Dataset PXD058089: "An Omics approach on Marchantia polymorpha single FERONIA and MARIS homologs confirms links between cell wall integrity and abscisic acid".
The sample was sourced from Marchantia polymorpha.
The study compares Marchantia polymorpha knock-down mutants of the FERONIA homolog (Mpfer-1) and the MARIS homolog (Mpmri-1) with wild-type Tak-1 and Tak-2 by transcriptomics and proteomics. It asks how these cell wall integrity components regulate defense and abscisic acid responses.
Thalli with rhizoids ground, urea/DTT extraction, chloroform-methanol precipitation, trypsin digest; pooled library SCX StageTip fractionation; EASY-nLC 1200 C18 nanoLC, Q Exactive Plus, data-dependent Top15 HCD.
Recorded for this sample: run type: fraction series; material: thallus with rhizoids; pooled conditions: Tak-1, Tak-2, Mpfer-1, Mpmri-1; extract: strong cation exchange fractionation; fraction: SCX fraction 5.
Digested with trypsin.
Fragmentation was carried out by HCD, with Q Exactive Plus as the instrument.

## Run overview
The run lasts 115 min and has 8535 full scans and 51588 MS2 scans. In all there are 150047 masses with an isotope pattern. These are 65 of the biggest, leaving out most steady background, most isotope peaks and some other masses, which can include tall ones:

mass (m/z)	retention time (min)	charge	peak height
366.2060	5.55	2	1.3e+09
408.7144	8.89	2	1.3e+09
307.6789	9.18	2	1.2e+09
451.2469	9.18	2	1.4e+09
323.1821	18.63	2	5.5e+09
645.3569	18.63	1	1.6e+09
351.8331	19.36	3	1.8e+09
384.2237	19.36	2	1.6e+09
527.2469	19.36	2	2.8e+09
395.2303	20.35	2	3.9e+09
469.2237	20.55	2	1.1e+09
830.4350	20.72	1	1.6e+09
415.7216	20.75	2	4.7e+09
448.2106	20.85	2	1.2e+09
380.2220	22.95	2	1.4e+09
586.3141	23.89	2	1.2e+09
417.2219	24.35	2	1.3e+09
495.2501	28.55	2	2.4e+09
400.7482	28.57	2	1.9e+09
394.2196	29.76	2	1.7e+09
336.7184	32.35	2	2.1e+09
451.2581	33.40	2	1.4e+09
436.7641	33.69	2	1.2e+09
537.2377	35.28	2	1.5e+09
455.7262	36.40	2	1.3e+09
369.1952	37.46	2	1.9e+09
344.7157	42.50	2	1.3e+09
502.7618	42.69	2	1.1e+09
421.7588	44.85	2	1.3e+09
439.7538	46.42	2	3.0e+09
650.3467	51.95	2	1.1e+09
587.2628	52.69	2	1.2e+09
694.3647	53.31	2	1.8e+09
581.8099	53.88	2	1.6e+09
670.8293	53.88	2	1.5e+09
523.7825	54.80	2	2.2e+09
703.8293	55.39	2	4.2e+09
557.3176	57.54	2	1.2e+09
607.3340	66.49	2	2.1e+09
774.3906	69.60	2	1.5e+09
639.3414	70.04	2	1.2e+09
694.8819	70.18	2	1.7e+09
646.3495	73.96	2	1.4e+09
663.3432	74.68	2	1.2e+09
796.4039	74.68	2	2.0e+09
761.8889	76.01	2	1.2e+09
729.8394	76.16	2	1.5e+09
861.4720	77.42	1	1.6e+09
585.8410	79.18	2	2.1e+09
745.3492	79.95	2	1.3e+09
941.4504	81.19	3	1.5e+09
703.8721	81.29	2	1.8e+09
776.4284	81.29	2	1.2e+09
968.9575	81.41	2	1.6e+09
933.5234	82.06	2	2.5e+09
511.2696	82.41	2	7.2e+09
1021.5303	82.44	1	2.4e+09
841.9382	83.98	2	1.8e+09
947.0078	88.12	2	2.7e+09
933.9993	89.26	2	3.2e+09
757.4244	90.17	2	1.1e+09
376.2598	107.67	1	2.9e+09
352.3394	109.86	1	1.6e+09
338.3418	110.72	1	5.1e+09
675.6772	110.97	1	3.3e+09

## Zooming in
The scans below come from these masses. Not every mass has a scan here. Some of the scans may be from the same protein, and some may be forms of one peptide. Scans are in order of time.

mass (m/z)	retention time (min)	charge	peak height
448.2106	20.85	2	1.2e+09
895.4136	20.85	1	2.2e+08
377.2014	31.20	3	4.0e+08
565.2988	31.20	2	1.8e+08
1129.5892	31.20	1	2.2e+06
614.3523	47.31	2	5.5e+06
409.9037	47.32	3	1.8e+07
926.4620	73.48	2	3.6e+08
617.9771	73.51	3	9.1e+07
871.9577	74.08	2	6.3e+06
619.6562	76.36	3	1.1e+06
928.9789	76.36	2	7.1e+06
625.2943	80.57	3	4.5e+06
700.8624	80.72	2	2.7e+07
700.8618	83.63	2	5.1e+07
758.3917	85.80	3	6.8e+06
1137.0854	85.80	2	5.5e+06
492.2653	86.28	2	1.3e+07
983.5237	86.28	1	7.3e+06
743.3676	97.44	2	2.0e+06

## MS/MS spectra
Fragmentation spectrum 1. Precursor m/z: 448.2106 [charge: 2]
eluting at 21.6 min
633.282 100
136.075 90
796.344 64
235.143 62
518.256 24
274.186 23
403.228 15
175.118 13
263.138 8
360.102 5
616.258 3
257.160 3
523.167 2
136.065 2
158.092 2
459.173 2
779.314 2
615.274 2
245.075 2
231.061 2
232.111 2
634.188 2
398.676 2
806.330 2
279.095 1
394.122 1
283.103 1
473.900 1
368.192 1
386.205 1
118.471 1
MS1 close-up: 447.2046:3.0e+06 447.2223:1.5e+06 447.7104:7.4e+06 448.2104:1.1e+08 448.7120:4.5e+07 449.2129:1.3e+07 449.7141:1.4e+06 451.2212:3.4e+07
Likeliest peptide: VYDDEVR
Match probability: 0.99
From: Ribulose bisphosphate carboxylase/oxygenase activase, chloroplastic (AXG93_3242s1460, A0A176WIP6)
Fragment ions: 136.075 = imm Y | 158.092 = y1-NH3 | 175.118 = y1 | 231.061 = internal DD | 235.143 = a2 | 245.075 = internal DE | 257.160 = y2-NH3 | 263.138 = b2 | 274.186 = y2 | 279.095 = internal YD | 360.102 = internal DDE | 386.205 = y3-NH3 | 394.122 = internal YDD | 398.676 = y6(2+) | 403.228 = y3 | 459.173 = internal DDEV | 518.256 = y4 | 523.167 = internal YDDE | 615.274 = y5-H2O | 616.258 = y5-NH3 | 633.282 = y5 | 779.314 = y6-NH3 | 796.344 = y6

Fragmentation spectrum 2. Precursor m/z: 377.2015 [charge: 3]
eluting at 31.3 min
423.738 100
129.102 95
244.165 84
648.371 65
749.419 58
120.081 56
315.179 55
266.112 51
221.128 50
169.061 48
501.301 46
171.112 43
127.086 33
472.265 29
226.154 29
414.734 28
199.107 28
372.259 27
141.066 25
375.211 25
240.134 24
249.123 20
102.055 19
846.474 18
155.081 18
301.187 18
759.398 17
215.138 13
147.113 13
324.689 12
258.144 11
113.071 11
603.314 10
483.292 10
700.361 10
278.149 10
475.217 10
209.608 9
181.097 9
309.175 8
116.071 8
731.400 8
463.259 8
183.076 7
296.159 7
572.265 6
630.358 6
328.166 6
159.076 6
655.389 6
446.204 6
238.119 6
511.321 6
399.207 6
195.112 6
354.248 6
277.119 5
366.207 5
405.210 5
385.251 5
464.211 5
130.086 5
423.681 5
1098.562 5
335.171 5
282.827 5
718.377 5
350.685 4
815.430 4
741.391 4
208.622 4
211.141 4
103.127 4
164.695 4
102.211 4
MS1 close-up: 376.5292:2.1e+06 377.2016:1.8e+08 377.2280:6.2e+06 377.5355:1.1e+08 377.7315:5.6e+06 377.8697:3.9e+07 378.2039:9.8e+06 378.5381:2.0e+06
Likeliest peptide: EGPPTFEKPK
Match probability: 0.99
From: Ribulose bisphosphate carboxylase/oxygenase activase, chloroplastic (AXG93_3242s1460, A0A176WIP6)
Fragment ions: 102.055 = a1 | 120.081 = imm F | 127.086 = internal GP-CO | 129.102 = y1-H2O | 130.086 = y1-NH3 | 147.113 = y1 | 155.081 = internal GP | 159.076 = a2 | 169.061 = b2-H2O | 171.112 = internal PT-CO | 181.097 = internal PT-H2O | 195.112 = internal PP | 199.107 = internal PT | 221.128 = internal TF-CO | 226.154 = y2-H2O | 240.134 = internal EK-H2O | 244.165 = y2 | 249.123 = internal TF | 258.144 = internal EK | 266.112 = b3-H2O | 277.119 = internal FE | 278.149 = internal PPT-H2O | 282.827 = y7(3+) | 296.159 = internal PPT | 315.179 = y8(3+) | 324.689 = y5(2+) | 354.248 = y3-H2O | 366.207 = y6-H2O(2+) | 372.259 = y3 | 375.211 = y6(2+) | 405.210 = internal FEK | 414.734 = y7-H2O(2+) | 423.738 = y7(2+) | 463.259 = y8-H2O(2+) | 464.211 = b5-H2O | 472.265 = y8(2+) | 475.217 = internal PTFE | 483.292 = y4-H2O | 501.301 = y4 | 603.314 = internal PTFEK | 630.358 = y5-H2O | 648.371 = y5 | 700.361 = internal PPTFEK | 731.400 = y6-H2O | 749.419 = y6 | 846.474 = y7

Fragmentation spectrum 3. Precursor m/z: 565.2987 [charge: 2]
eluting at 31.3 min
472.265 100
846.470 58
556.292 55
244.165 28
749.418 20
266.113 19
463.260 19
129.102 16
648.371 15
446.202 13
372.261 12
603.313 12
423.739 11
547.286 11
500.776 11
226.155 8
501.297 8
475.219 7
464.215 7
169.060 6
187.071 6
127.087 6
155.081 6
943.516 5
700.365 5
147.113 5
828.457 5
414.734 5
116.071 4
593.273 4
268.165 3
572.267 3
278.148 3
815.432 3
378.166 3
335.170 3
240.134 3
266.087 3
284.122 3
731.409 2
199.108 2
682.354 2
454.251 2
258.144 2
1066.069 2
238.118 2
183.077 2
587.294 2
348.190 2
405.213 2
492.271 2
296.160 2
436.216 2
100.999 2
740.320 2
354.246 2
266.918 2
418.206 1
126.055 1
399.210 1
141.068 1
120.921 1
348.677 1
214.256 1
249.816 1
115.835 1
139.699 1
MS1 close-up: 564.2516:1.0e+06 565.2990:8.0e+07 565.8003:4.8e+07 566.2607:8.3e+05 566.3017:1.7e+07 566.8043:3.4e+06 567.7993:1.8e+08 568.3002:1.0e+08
Same neutral mass as scan 2, at another charge and at about the same time. The peaks in common include scan 2's y2, y3, y4, y5, y6, y7, y7(2+) and y8(2+).
Likeliest peptide: EGPPTFEKPK
Match probability: 0.99
From: Ribulose bisphosphate carboxylase/oxygenase activase, chloroplastic (AXG93_3242s1460, A0A176WIP6)
Fragment ions: 127.087 = internal GP-CO | 129.102 = y1-H2O | 147.113 = y1 | 155.081 = internal GP | 169.060 = b2-H2O | 187.071 = b2 | 199.108 = internal PT | 226.155 = y2-H2O | 240.134 = internal EK-H2O | 244.165 = y2 | 258.144 = internal EK | 266.113 = b3-H2O | 278.148 = internal PPT-H2O | 284.122 = b3 | 296.160 = internal PPT | 354.246 = y3-H2O | 372.261 = y3 | 378.166 = internal TFE | 405.213 = internal FEK | 414.734 = y7-H2O(2+) | 423.739 = y7(2+) | 463.260 = y8-H2O(2+) | 464.215 = b5-H2O | 472.265 = y8(2+) | 475.219 = internal PTFE | 500.776 = y9(2+) | 501.297 = y4 | 556.292 = parent-H2O(2+) | 572.267 = internal PPTFE | 603.313 = internal PTFEK | 648.371 = y5 | 700.365 = internal PPTFEK | 731.409 = y6-H2O | 740.320 = b7-H2O | 749.418 = y6 | 828.457 = y7-H2O | 846.470 = y7 | 943.516 = y8

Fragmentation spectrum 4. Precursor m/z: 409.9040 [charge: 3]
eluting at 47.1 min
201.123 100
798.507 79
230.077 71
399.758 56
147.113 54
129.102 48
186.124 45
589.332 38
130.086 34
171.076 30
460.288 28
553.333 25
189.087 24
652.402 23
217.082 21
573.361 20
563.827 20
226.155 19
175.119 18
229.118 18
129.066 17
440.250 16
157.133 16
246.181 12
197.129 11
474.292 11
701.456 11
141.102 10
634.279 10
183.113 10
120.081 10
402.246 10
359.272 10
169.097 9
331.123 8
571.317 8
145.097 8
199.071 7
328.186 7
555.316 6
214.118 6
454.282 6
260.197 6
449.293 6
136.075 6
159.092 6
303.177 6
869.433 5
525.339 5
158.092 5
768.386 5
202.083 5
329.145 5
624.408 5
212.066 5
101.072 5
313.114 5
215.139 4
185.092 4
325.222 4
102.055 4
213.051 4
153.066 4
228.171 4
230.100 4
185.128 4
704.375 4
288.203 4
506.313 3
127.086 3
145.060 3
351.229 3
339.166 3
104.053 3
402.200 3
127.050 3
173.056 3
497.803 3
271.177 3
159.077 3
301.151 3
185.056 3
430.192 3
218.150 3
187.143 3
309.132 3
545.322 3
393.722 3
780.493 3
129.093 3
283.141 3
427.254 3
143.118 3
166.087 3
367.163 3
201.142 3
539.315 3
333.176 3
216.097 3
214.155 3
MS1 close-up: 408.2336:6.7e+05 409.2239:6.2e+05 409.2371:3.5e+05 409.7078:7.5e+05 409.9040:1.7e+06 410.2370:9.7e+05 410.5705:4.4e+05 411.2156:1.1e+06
Likeliest peptide: TDNVPKVDIVK
Match probability: 0.99
From: Ribulose bisphosphate carboxylase/oxygenase activase, chloroplastic (AXG93_3242s1460, A0A176WIP6)
Fragment ions: 129.102 = y1-H2O | 130.086 = y1-NH3 | 147.113 = y1 | 189.087 = a2 | 199.071 = b2-H2O | 217.082 = b2 | 228.171 = y2-H2O | 246.181 = y2 | 313.114 = b3-H2O | 325.222 = internal VPK | 328.186 = internal VDI | 329.145 = internal DNV | 331.123 = b3 | 351.229 = y6(2+) | 399.758 = y7(2+) | 402.200 = a4 | 427.254 = internal VDIV | 430.192 = b4 | 440.250 = internal PKVD | 449.293 = y8(2+) | 474.292 = y4 | 497.803 = y9-NH3(2+) | 506.313 = y9(2+) | 553.333 = internal PKVDI | 555.316 = y10-NH3(2+) | 563.827 = y10(2+) | 573.361 = y5 | 652.402 = internal PKVDIV | 701.456 = y6 | 780.493 = y7-H2O | 798.507 = y7 | 869.433 = b8

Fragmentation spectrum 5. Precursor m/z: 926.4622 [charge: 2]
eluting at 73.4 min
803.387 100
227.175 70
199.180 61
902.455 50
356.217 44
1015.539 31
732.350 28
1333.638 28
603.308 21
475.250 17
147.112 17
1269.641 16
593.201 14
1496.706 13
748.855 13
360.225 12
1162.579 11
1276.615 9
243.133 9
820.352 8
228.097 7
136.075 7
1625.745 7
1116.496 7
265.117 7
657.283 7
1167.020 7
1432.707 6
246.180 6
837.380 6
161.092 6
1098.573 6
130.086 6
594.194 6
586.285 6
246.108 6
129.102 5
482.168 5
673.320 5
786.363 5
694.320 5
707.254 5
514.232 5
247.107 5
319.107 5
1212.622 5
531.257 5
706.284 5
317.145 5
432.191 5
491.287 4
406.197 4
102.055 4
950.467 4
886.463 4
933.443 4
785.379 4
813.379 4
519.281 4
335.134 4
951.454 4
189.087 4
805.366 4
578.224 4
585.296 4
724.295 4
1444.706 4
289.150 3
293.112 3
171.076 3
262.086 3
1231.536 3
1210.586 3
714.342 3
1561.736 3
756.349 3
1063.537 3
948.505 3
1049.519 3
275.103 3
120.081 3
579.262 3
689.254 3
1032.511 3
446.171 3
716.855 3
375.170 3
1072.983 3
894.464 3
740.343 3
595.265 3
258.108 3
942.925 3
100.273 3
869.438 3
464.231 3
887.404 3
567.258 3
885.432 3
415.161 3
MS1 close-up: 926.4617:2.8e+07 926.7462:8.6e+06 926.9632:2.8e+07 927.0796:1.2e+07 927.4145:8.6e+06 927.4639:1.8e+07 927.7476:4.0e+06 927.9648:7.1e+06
Likeliest peptide: LLEYGNM[+15.9949]LVAEQDNVK
Match probability: 0.99
From: Ribulose bisphosphate carboxylase/oxygenase activase, chloroplastic (AXG93_3242s1460, A0A176WIP6)
Fragment ions: 102.055 = imm E | 129.102 = y1-H2O | 130.086 = y1-NH3 | 136.075 = imm Y | 147.112 = y1 | 199.180 = a2 | 227.175 = b2 | 243.133 = internal LE | 246.180 = y2 | 258.108 = internal EQ | 262.086 = internal NM[+15.9949] | 265.117 = internal EY-CO | 275.103 = internal EY-H2O | 293.112 = internal EY | 319.107 = internal GNM[+15.9949] | 335.134 = internal YGN | 356.217 = b3 | 360.225 = y3 | 375.170 = internal NM[+15.9949]L | 406.197 = internal LEY | 432.191 = internal GNM[+15.9949]L | 475.250 = y4 | 482.168 = internal YGNM[+15.9949] | 491.287 = a4 | 519.281 = b4 | 585.296 = y5-H2O | 586.285 = y5-NH3 | 603.308 = y5 | 673.320 = b6-NH3 | 714.342 = y6-H2O | 716.855 = y13-CH4SO(2+) | 732.350 = y6 | 740.343 = y13-NH3(2+) | 748.855 = y13(2+) | 785.379 = y7-H2O | 786.363 = y7-NH3 | 803.387 = y7 | 813.379 = y14(2+) | 820.352 = b7-NH3 | 837.380 = b7 | 885.432 = y8-NH3 | 886.463 = b8-CH4SO | 894.464 = parent-CH4SO(2+) | 902.455 = y8 | 933.443 = b8-NH3 | 950.467 = b8 | 1015.539 = y9 | 1032.511 = b9-NH3 | 1098.573 = y10-CH4SO | 1162.579 = y10 | 1212.622 = y11-CH4SO | 1269.641 = y12-CH4SO | 1276.615 = y11 | 1333.638 = y12 | 1432.707 = y13-CH4SO | 1496.706 = y13 | 1561.736 = y14-CH4SO | 1625.745 = y14
Probable second peptide in the scan: TSGAETSNEQEEASFFDLQKDETSK, 3+, precursor 926.75. Ions: 189.087 = b2 | 246.108 = b3 | 317.145 = b4 | 464.231 = y4 | 579.262 = y5 | 1210.586 = y10

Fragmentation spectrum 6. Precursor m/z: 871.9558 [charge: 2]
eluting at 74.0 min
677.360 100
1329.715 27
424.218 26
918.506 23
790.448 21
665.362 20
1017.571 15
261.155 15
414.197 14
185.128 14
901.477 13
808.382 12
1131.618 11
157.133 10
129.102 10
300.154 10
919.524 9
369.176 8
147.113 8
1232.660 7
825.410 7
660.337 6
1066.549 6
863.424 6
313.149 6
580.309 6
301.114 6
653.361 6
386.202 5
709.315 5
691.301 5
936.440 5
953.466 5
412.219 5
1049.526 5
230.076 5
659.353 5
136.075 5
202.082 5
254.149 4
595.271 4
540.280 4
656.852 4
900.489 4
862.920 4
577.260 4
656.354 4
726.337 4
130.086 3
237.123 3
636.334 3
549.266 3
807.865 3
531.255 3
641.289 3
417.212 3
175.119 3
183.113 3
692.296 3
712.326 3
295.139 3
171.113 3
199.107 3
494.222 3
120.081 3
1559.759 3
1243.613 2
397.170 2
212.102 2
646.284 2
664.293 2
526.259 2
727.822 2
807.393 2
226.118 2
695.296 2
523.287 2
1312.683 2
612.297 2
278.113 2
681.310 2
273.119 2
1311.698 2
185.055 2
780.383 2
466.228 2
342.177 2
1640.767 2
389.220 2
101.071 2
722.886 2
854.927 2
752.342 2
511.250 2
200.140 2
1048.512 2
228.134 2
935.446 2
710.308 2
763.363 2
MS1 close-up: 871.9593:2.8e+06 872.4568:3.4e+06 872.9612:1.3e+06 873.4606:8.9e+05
Likeliest peptide: IADNPTNVQLPGVYNK
Match probability: 0.99
From: Ribulose bisphosphate carboxylase/oxygenase activase, chloroplastic (AXG93_3242s1460, A0A176WIP6)
Fragment ions: 101.071 = imm Q | 129.102 = y1-H2O | 130.086 = y1-NH3 | 136.075 = imm Y | 147.113 = y1 | 157.133 = a2 | 171.113 = internal PT-CO | 185.128 = b2 | 199.107 = internal PT | 200.140 = internal VQ-CO | 202.082 = internal DN-CO | 212.102 = internal NP | 228.134 = internal VQ | 230.076 = internal DN | 254.149 = internal PGV | 261.155 = y2 | 278.113 = internal YN | 295.139 = internal NPT-H2O | 300.154 = b3 | 301.114 = internal ADN | 313.149 = internal NPT | 342.177 = internal NVQ | 386.202 = a4 | 397.170 = b4-NH3 | 412.219 = internal PTNV | 414.197 = b4 | 417.212 = internal PGVY | 424.218 = y3 | 494.222 = b5-NH3 | 511.250 = b5 | 523.287 = y4 | 531.255 = internal PGVYN | 540.280 = internal PTNVQ | 580.309 = y5 | 595.271 = b6-NH3 | 612.297 = b6 | 653.361 = internal PTNVQL | 656.354 = y12-H2O(2+) | 656.852 = y12-NH3(2+) | 660.337 = y6-NH3 | 665.362 = y12(2+) | 677.360 = y6 | 709.315 = b7-NH3 | 726.337 = b7 | 790.448 = y7 | 807.393 = b8-H2O | 808.382 = b8-NH3 | 825.410 = b8 | 901.477 = y8-NH3 | 918.506 = y8 | 936.440 = b9-NH3 | 953.466 = b9 | 1017.571 = y9 | 1049.526 = b10-NH3 | 1066.549 = b10 | 1131.618 = y10 | 1232.660 = y11 | 1311.698 = y12-H2O | 1312.683 = y12-NH3 | 1329.715 = y12

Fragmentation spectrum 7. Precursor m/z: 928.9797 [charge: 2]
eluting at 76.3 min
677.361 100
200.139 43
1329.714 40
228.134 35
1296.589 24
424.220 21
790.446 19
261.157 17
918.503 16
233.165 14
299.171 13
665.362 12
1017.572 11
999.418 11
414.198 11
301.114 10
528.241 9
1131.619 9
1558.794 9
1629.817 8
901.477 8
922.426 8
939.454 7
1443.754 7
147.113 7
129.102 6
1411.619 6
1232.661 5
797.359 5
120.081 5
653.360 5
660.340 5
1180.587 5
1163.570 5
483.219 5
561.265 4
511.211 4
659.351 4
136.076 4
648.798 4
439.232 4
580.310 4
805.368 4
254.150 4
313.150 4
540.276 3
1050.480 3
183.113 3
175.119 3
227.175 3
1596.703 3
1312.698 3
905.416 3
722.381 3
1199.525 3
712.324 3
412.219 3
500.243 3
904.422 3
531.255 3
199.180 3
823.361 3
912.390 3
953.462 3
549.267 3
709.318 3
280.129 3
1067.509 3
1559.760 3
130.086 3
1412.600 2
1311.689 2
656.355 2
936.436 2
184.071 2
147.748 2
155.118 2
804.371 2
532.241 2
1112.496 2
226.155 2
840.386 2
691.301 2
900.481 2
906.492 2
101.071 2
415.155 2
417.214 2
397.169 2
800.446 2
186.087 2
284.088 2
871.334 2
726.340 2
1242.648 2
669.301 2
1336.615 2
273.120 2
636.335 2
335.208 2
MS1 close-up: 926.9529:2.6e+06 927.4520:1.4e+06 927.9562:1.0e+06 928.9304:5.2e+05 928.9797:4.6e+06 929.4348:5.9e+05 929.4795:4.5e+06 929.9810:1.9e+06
Relative to scan 6, the neutral mass is about 114.05 Da heavier. Recurring here: scan 6's y6, y7, y8, y9, y10, y11, y12 and y12(2+). Shifted by that mass: that scan's b2 to 299.171 (b3 here), b3 to 414.198 (b4 here), b4 to 528.241 (b5 here), b6 to 726.340 (b7 here), b7 to 840.386 (b8 here).
Likeliest peptide: NIADNPTNVQLPGVYNK
Match probability: 0.99
From: Ribulose bisphosphate carboxylase/oxygenase activase, chloroplastic (AXG93_3242s1460, A0A176WIP6)
Fragment ions: 101.071 = imm Q | 129.102 = y1-H2O | 130.086 = y1-NH3 | 136.076 = imm Y | 147.113 = y1 | 200.139 = a2 | 228.134 = b2 | 254.150 = internal PGV | 261.157 = y2 | 299.171 = b3 | 301.114 = internal ADN | 313.150 = internal NPT | 397.169 = b4-NH3 | 412.219 = internal PTNV | 414.198 = b4 | 417.214 = internal PGVY | 424.220 = y3 | 500.243 = a5 | 511.211 = b5-NH3 | 528.241 = b5 | 531.255 = internal PGVYN | 540.276 = internal PTNVQ | 580.310 = y5 | 653.360 = internal PTNVQL | 656.355 = y12-H2O(2+) | 660.340 = y6-NH3 | 665.362 = y12(2+) | 677.361 = y6 | 709.318 = b7-NH3 | 722.381 = y13(2+) | 726.340 = b7 | 790.446 = y7 | 823.361 = b8-NH3 | 840.386 = b8 | 901.477 = y8-NH3 | 918.503 = y8 | 922.426 = b9-NH3 | 939.454 = b9 | 1017.572 = y9 | 1050.480 = b10-NH3 | 1067.509 = b10 | 1131.619 = y10 | 1163.570 = b11-NH3 | 1180.587 = b11 | 1232.661 = y11 | 1311.689 = y12-H2O | 1312.698 = y12-NH3 | 1329.714 = y12 | 1443.754 = y13 | 1558.794 = y14 | 1629.817 = y15

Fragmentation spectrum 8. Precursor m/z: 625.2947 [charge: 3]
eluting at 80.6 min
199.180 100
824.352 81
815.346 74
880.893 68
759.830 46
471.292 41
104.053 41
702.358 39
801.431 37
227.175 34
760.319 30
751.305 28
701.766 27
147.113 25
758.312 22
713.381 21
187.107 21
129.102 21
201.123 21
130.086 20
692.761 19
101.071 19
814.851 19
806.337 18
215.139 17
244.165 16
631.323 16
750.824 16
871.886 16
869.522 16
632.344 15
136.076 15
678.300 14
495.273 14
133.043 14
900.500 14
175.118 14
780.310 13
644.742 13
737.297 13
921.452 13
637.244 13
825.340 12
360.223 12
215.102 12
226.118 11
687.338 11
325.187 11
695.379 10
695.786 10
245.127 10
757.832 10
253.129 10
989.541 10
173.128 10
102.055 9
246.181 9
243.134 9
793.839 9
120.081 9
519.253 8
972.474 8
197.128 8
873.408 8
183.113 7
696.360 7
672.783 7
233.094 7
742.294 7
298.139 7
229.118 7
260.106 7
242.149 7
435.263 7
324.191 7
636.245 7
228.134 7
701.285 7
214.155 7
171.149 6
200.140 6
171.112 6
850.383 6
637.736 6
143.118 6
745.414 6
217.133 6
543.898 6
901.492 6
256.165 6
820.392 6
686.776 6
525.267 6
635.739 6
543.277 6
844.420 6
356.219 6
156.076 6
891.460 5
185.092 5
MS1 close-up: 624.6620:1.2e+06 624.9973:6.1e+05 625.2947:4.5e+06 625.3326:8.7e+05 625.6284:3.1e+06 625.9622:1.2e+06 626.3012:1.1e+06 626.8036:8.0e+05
Likeliest peptide: no confident match

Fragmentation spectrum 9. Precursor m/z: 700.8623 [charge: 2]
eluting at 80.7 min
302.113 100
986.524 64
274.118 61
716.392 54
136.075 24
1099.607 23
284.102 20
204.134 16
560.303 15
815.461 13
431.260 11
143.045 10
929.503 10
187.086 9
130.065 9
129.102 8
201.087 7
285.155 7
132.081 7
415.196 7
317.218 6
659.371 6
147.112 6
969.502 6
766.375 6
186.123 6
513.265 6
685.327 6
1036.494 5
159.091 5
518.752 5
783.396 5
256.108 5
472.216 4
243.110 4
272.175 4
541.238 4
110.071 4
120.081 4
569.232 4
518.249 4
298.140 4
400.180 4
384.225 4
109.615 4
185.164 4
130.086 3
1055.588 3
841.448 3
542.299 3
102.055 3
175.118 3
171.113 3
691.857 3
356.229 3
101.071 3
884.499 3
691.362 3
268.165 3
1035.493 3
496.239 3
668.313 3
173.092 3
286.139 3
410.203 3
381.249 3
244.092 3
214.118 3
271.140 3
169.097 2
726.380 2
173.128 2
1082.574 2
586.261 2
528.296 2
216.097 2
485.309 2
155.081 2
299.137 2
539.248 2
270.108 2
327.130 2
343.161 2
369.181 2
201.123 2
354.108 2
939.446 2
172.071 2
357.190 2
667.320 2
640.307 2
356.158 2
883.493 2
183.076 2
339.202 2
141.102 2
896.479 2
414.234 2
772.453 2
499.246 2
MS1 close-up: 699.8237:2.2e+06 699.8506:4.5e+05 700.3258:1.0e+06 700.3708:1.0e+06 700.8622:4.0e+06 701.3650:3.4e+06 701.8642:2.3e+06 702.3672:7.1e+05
Likeliest peptide: N[+0.9840]WIGNVGVENIGK
Match probability: 0.99
From: Ribulose bisphosphate carboxylase/oxygenase activase, chloroplastic (AXG93_3242s1460, A0A176WIP6)
Fragment ions: 102.055 = imm E | 129.102 = y1-H2O | 130.086 = y1-NH3 | 147.112 = y1 | 159.091 = imm W | 171.113 = internal IG | 172.071 = internal GN | 186.123 = y2-H2O | 204.134 = y2 | 214.118 = internal NV | 216.097 = internal EN-CO | 244.092 = internal EN | 271.140 = internal GNV | 274.118 = a2 | 284.102 = b2-H2O | 285.155 = internal IGN | 286.139 = internal GVE | 302.113 = b2 | 317.218 = y3 | 343.161 = internal VEN | 357.190 = internal WIG | 384.225 = internal IGNV | 400.180 = internal GVEN | 414.234 = y4-NH3 | 415.196 = b3 | 431.260 = y4 | 472.216 = b4 | 560.303 = y5 | 569.232 = b5-NH3 | 586.261 = b5 | 659.371 = y6 | 667.320 = b6-H2O | 685.327 = b6 | 691.857 = parent-H2O(2+) | 716.392 = y7 | 815.461 = y8 | 929.503 = y9 | 969.502 = y10-NH3 | 986.524 = y10 | 1082.574 = y11-NH3 | 1099.607 = y11

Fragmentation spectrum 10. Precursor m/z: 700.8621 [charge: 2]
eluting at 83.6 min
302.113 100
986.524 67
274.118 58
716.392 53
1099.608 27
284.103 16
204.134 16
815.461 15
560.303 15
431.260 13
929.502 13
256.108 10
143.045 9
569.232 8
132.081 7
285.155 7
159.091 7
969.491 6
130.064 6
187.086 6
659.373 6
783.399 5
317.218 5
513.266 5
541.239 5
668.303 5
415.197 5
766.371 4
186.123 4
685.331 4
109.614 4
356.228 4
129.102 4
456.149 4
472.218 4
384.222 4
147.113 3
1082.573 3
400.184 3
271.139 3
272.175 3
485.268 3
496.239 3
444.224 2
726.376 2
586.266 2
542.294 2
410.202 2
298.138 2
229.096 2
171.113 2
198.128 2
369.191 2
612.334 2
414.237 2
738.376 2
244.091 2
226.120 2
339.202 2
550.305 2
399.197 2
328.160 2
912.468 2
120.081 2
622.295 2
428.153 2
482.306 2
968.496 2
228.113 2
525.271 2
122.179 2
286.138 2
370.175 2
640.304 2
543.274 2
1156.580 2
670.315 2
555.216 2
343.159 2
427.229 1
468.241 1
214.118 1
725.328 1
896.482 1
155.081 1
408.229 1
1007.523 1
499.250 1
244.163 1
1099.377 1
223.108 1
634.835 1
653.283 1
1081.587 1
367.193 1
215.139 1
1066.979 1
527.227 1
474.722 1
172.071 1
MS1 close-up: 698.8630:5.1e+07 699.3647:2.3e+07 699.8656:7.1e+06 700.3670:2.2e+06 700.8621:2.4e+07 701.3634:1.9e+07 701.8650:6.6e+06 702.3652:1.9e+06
The same precursor as scan 9, but 3 min later. The peaks in common include that scan's y4, y5, y6, y7, y8, y9, y10 and y11.
Likeliest peptide: N[+0.9840]WIGNVGVENIGK
Match probability: 0.98
From: Ribulose bisphosphate carboxylase/oxygenase activase, chloroplastic (AXG93_3242s1460, A0A176WIP6)
Fragment ions: 129.102 = y1-H2O | 147.113 = y1 | 159.091 = imm W | 171.113 = internal IG | 172.071 = internal GN | 186.123 = y2-H2O | 204.134 = y2 | 214.118 = internal NV | 244.091 = internal EN | 271.139 = internal GNV | 274.118 = a2 | 284.103 = b2-H2O | 285.155 = internal IGN | 286.138 = internal GVE | 302.113 = b2 | 317.218 = y3 | 328.160 = internal GNVG | 343.159 = internal VEN | 384.222 = internal IGNV | 400.184 = internal GVEN | 414.237 = y4-NH3 | 415.197 = b3 | 431.260 = y4 | 444.224 = a4 | 472.218 = b4 | 542.294 = y5-H2O | 543.274 = y5-NH3 | 550.305 = y11(2+) | 560.303 = y5 | 569.232 = b5-NH3 | 586.266 = b5 | 634.835 = y12-NH3(2+) | 659.373 = y6 | 668.303 = b6-NH3 | 685.331 = b6 | 716.392 = y7 | 725.328 = b7-NH3 | 815.461 = y8 | 912.468 = y9-NH3 | 929.502 = y9 | 969.491 = y10-NH3 | 986.524 = y10 | 1082.573 = y11-NH3 | 1099.608 = y11

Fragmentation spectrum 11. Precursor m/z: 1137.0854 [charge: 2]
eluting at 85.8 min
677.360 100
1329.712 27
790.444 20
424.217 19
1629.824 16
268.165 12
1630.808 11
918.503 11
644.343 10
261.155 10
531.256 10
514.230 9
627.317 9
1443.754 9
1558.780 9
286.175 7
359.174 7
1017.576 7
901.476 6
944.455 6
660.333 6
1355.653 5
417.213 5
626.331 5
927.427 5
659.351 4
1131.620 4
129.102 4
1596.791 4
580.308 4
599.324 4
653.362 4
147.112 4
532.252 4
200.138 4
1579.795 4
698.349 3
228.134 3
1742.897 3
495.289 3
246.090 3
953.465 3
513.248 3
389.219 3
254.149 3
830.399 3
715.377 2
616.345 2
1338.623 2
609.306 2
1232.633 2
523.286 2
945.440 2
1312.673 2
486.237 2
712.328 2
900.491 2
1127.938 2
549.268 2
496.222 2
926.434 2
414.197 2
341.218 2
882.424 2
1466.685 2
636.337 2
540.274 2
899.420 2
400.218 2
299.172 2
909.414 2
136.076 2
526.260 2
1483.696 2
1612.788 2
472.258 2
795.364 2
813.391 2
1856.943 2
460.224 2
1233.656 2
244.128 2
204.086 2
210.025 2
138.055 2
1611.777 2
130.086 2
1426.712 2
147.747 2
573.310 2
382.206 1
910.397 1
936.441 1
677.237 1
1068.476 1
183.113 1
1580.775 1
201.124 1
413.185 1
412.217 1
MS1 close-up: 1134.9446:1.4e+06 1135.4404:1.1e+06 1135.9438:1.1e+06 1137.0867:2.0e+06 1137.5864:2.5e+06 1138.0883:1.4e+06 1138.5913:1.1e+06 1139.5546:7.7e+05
Compared with scan 7, this peptide measures about 416.21 Da heavier. Shared peaks include scan 7's y7, y8, y9, y10, y12, y13, y14 and y15. Moved by the same mass: that scan's b2 to 644.343 (b6 here), b3 to 715.377 (b7 here), b4 to 830.399 (b8 here), b5 to 944.455 (b9 here), b9 to 1355.653 (b13 here).
Likeliest peptide: ATLMNIADNPTNVQLPGVYNK
Match probability: 0.99
From: Ribulose bisphosphate carboxylase/oxygenase activase, chloroplastic (AXG93_3242s1460, A0A176WIP6)
Fragment ions: 129.102 = y1-H2O | 130.086 = y1-NH3 | 136.076 = imm Y | 147.112 = y1 | 200.138 = internal NI-CO | 228.134 = internal NI | 244.128 = y2-NH3 | 246.090 = internal MN | 254.149 = internal PGV | 261.155 = y2 | 268.165 = b3-H2O | 286.175 = b3 | 299.172 = internal NIA | 341.218 = internal VQL | 359.174 = internal LMN | 389.219 = a4 | 412.217 = internal PTNV | 414.197 = internal NIAD | 417.213 = b4 | 424.217 = y3 | 460.224 = internal TLMN | 472.258 = internal LMNI | 513.248 = b5-H2O | 514.230 = b5-NH3 | 523.286 = y4 | 531.256 = b5 | 540.274 = internal PTNVQ | 580.308 = y5 | 616.345 = a6 | 626.331 = b6-H2O | 627.317 = b6-NH3 | 644.343 = b6 | 653.362 = internal PTNVQL | 660.333 = y6-NH3 | 677.360 = y6 | 698.349 = b7-NH3 | 715.377 = b7 | 790.444 = y7 | 830.399 = b8 | 901.476 = y8-NH3 | 918.503 = y8 | 926.434 = b9-H2O | 927.427 = b9-NH3 | 944.455 = b9 | 1017.576 = y9 | 1131.620 = y10 | 1312.673 = y12-NH3 | 1329.712 = y12 | 1338.623 = b13-NH3 | 1355.653 = b13 | 1426.712 = y13-NH3 | 1443.754 = y13 | 1466.685 = b14-NH3 | 1483.696 = b14 | 1558.780 = y14 | 1596.791 = b15 | 1612.788 = y15-NH3 | 1629.824 = y15 | 1742.897 = y16 | 1856.943 = y17

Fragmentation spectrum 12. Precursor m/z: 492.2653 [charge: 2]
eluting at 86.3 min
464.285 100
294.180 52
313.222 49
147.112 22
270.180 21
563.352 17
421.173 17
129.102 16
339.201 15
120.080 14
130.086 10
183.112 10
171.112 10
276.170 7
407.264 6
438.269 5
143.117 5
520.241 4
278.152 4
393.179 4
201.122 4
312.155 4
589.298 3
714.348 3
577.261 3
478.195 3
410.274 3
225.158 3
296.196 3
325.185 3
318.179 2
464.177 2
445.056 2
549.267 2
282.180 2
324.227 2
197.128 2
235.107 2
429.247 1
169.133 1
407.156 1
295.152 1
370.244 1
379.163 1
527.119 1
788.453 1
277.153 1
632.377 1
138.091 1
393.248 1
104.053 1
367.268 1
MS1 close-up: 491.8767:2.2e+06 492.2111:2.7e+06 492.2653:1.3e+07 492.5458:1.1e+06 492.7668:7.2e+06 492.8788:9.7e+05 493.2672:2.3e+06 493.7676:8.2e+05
Likeliest peptide: IGVC[+47.9847]VGIFK
Match probability: 0.90
From: Ribulose bisphosphate carboxylase/oxygenase activase, chloroplastic (AXG93_3242s1460, A0A176WIP6)
Fragment ions: 120.080 = imm F | 129.102 = y1-H2O | 130.086 = y1-NH3 | 143.117 = a2 | 147.112 = y1 | 171.112 = b2 | 270.180 = b3 | 276.170 = y2-H2O | 277.153 = y2-NH3 | 282.180 = y5(2+) | 294.180 = y2 | 318.179 = internal GIF | 393.179 = a4 | 407.156 = internal GVC[+47.9847]V | 407.264 = y3 | 421.173 = b4 | 464.285 = y4 | 520.241 = b5 | 549.267 = a6 | 563.352 = y5 | 577.261 = b6 | 714.348 = y6

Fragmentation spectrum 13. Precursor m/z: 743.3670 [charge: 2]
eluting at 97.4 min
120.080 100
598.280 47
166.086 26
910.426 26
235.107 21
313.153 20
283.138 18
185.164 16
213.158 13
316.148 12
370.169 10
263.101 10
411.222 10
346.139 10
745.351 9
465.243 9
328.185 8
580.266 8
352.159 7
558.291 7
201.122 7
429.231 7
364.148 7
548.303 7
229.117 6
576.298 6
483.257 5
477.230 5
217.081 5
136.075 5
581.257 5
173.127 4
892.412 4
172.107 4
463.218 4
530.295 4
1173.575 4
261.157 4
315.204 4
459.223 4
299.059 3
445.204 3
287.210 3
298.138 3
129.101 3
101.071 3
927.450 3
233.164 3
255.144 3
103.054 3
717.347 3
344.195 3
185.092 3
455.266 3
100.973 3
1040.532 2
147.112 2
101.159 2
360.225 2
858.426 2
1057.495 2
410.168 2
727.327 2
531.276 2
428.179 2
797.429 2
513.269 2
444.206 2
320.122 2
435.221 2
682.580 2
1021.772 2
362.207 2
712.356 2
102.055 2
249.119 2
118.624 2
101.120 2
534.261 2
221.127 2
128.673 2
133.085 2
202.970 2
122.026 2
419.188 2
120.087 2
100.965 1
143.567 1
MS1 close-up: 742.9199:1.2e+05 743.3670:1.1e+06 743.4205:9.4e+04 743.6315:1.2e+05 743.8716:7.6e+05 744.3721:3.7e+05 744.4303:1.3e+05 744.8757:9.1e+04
Likeliest peptide: LVDTFPGQSIDFF
Match probability: 0.99
From: Ribulose bisphosphate carboxylase/oxygenase activase, chloroplastic (AXG93_3242s1460, A0A176WIP6)
Fragment ions: 101.071 = imm Q | 120.080 = imm F | 166.086 = y1 | 173.127 = internal SI-CO | 185.164 = a2 | 201.122 = internal SI | 213.158 = b2 | 217.081 = internal DT | 229.117 = internal ID | 235.107 = internal DF-CO | 263.101 = internal DF | 283.138 = internal PGQ | 298.138 = internal VDT-H2O | 313.153 = y2 | 316.148 = internal VDT | 328.185 = b3 | 346.139 = internal DTF-H2O | 364.148 = internal DTF | 370.169 = internal PGQS | 410.168 = y3-H2O | 411.222 = b4-H2O | 428.179 = y3 | 429.231 = b4 | 444.206 = internal QSID | 463.218 = internal VDTF | 483.257 = internal PGQSI | 548.303 = a5 | 558.291 = b5-H2O | 576.298 = b5 | 598.280 = internal PGQSID | 712.356 = b7-H2O | 858.426 = b8 | 892.412 = y8-H2O | 910.426 = y8 | 927.450 = b9-H2O | 1040.532 = b10-H2O | 1057.495 = y9 | 1173.575 = b11

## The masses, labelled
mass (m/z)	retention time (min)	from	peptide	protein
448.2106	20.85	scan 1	VYDDEVR	Ribulose bisphosphate carboxylase/oxygenase activase, chloroplastic (A0A176WIP6)
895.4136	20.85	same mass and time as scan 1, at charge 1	VYDDEVR	Ribulose bisphosphate carboxylase/oxygenase activase, chloroplastic (A0A176WIP6)
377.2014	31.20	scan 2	EGPPTFEKPK	Ribulose bisphosphate carboxylase/oxygenase activase, chloroplastic (A0A176WIP6)
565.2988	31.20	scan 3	EGPPTFEKPK	Ribulose bisphosphate carboxylase/oxygenase activase, chloroplastic (A0A176WIP6)
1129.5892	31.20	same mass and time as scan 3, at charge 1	EGPPTFEKPK	Ribulose bisphosphate carboxylase/oxygenase activase, chloroplastic (A0A176WIP6)
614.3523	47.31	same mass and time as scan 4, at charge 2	TDNVPKVDIVK	Ribulose bisphosphate carboxylase/oxygenase activase, chloroplastic (A0A176WIP6)
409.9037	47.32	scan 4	TDNVPKVDIVK	Ribulose bisphosphate carboxylase/oxygenase activase, chloroplastic (A0A176WIP6)
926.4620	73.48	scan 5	LLEYGNM[+15.9949]LVAEQDNVK	Ribulose bisphosphate carboxylase/oxygenase activase, chloroplastic (A0A176WIP6)
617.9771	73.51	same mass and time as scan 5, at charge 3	LLEYGNM[+15.9949]LVAEQDNVK	Ribulose bisphosphate carboxylase/oxygenase activase, chloroplastic (A0A176WIP6)
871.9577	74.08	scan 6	IADNPTNVQLPGVYNK	Ribulose bisphosphate carboxylase/oxygenase activase, chloroplastic (A0A176WIP6)
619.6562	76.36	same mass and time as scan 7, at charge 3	NIADNPTNVQLPGVYNK	Ribulose bisphosphate carboxylase/oxygenase activase, chloroplastic (A0A176WIP6)
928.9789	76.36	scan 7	NIADNPTNVQLPGVYNK	Ribulose bisphosphate carboxylase/oxygenase activase, chloroplastic (A0A176WIP6)
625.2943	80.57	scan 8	not assigned	-
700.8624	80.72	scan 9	N[+0.9840]WIGNVGVENIGK	Ribulose bisphosphate carboxylase/oxygenase activase, chloroplastic (A0A176WIP6)
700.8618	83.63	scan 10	N[+0.9840]WIGNVGVENIGK	Ribulose bisphosphate carboxylase/oxygenase activase, chloroplastic (A0A176WIP6)
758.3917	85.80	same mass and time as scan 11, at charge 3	ATLMNIADNPTNVQLPGVYNK	Ribulose bisphosphate carboxylase/oxygenase activase, chloroplastic (A0A176WIP6)
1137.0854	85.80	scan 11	ATLMNIADNPTNVQLPGVYNK	Ribulose bisphosphate carboxylase/oxygenase activase, chloroplastic (A0A176WIP6)
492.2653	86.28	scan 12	IGVC[+47.9847]VGIFK	Ribulose bisphosphate carboxylase/oxygenase activase, chloroplastic (A0A176WIP6)
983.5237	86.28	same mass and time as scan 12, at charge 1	IGVC[+47.9847]VGIFK	Ribulose bisphosphate carboxylase/oxygenase activase, chloroplastic (A0A176WIP6)
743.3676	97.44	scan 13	LVDTFPGQSIDFF	Ribulose bisphosphate carboxylase/oxygenase activase, chloroplastic (A0A176WIP6)

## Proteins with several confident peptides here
- Scans 1, 2, 3, 4, 5, 6, 7, 9, 10, 11, 12 and 13: 10 peptides of Ribulose bisphosphate carboxylase/oxygenase activase, chloroplastic (AXG93_3242s1460, A0A176WIP6). These scans cover residues 253-273, 314-346, 353-372, 379-388 and 394-409 of its 479 residues.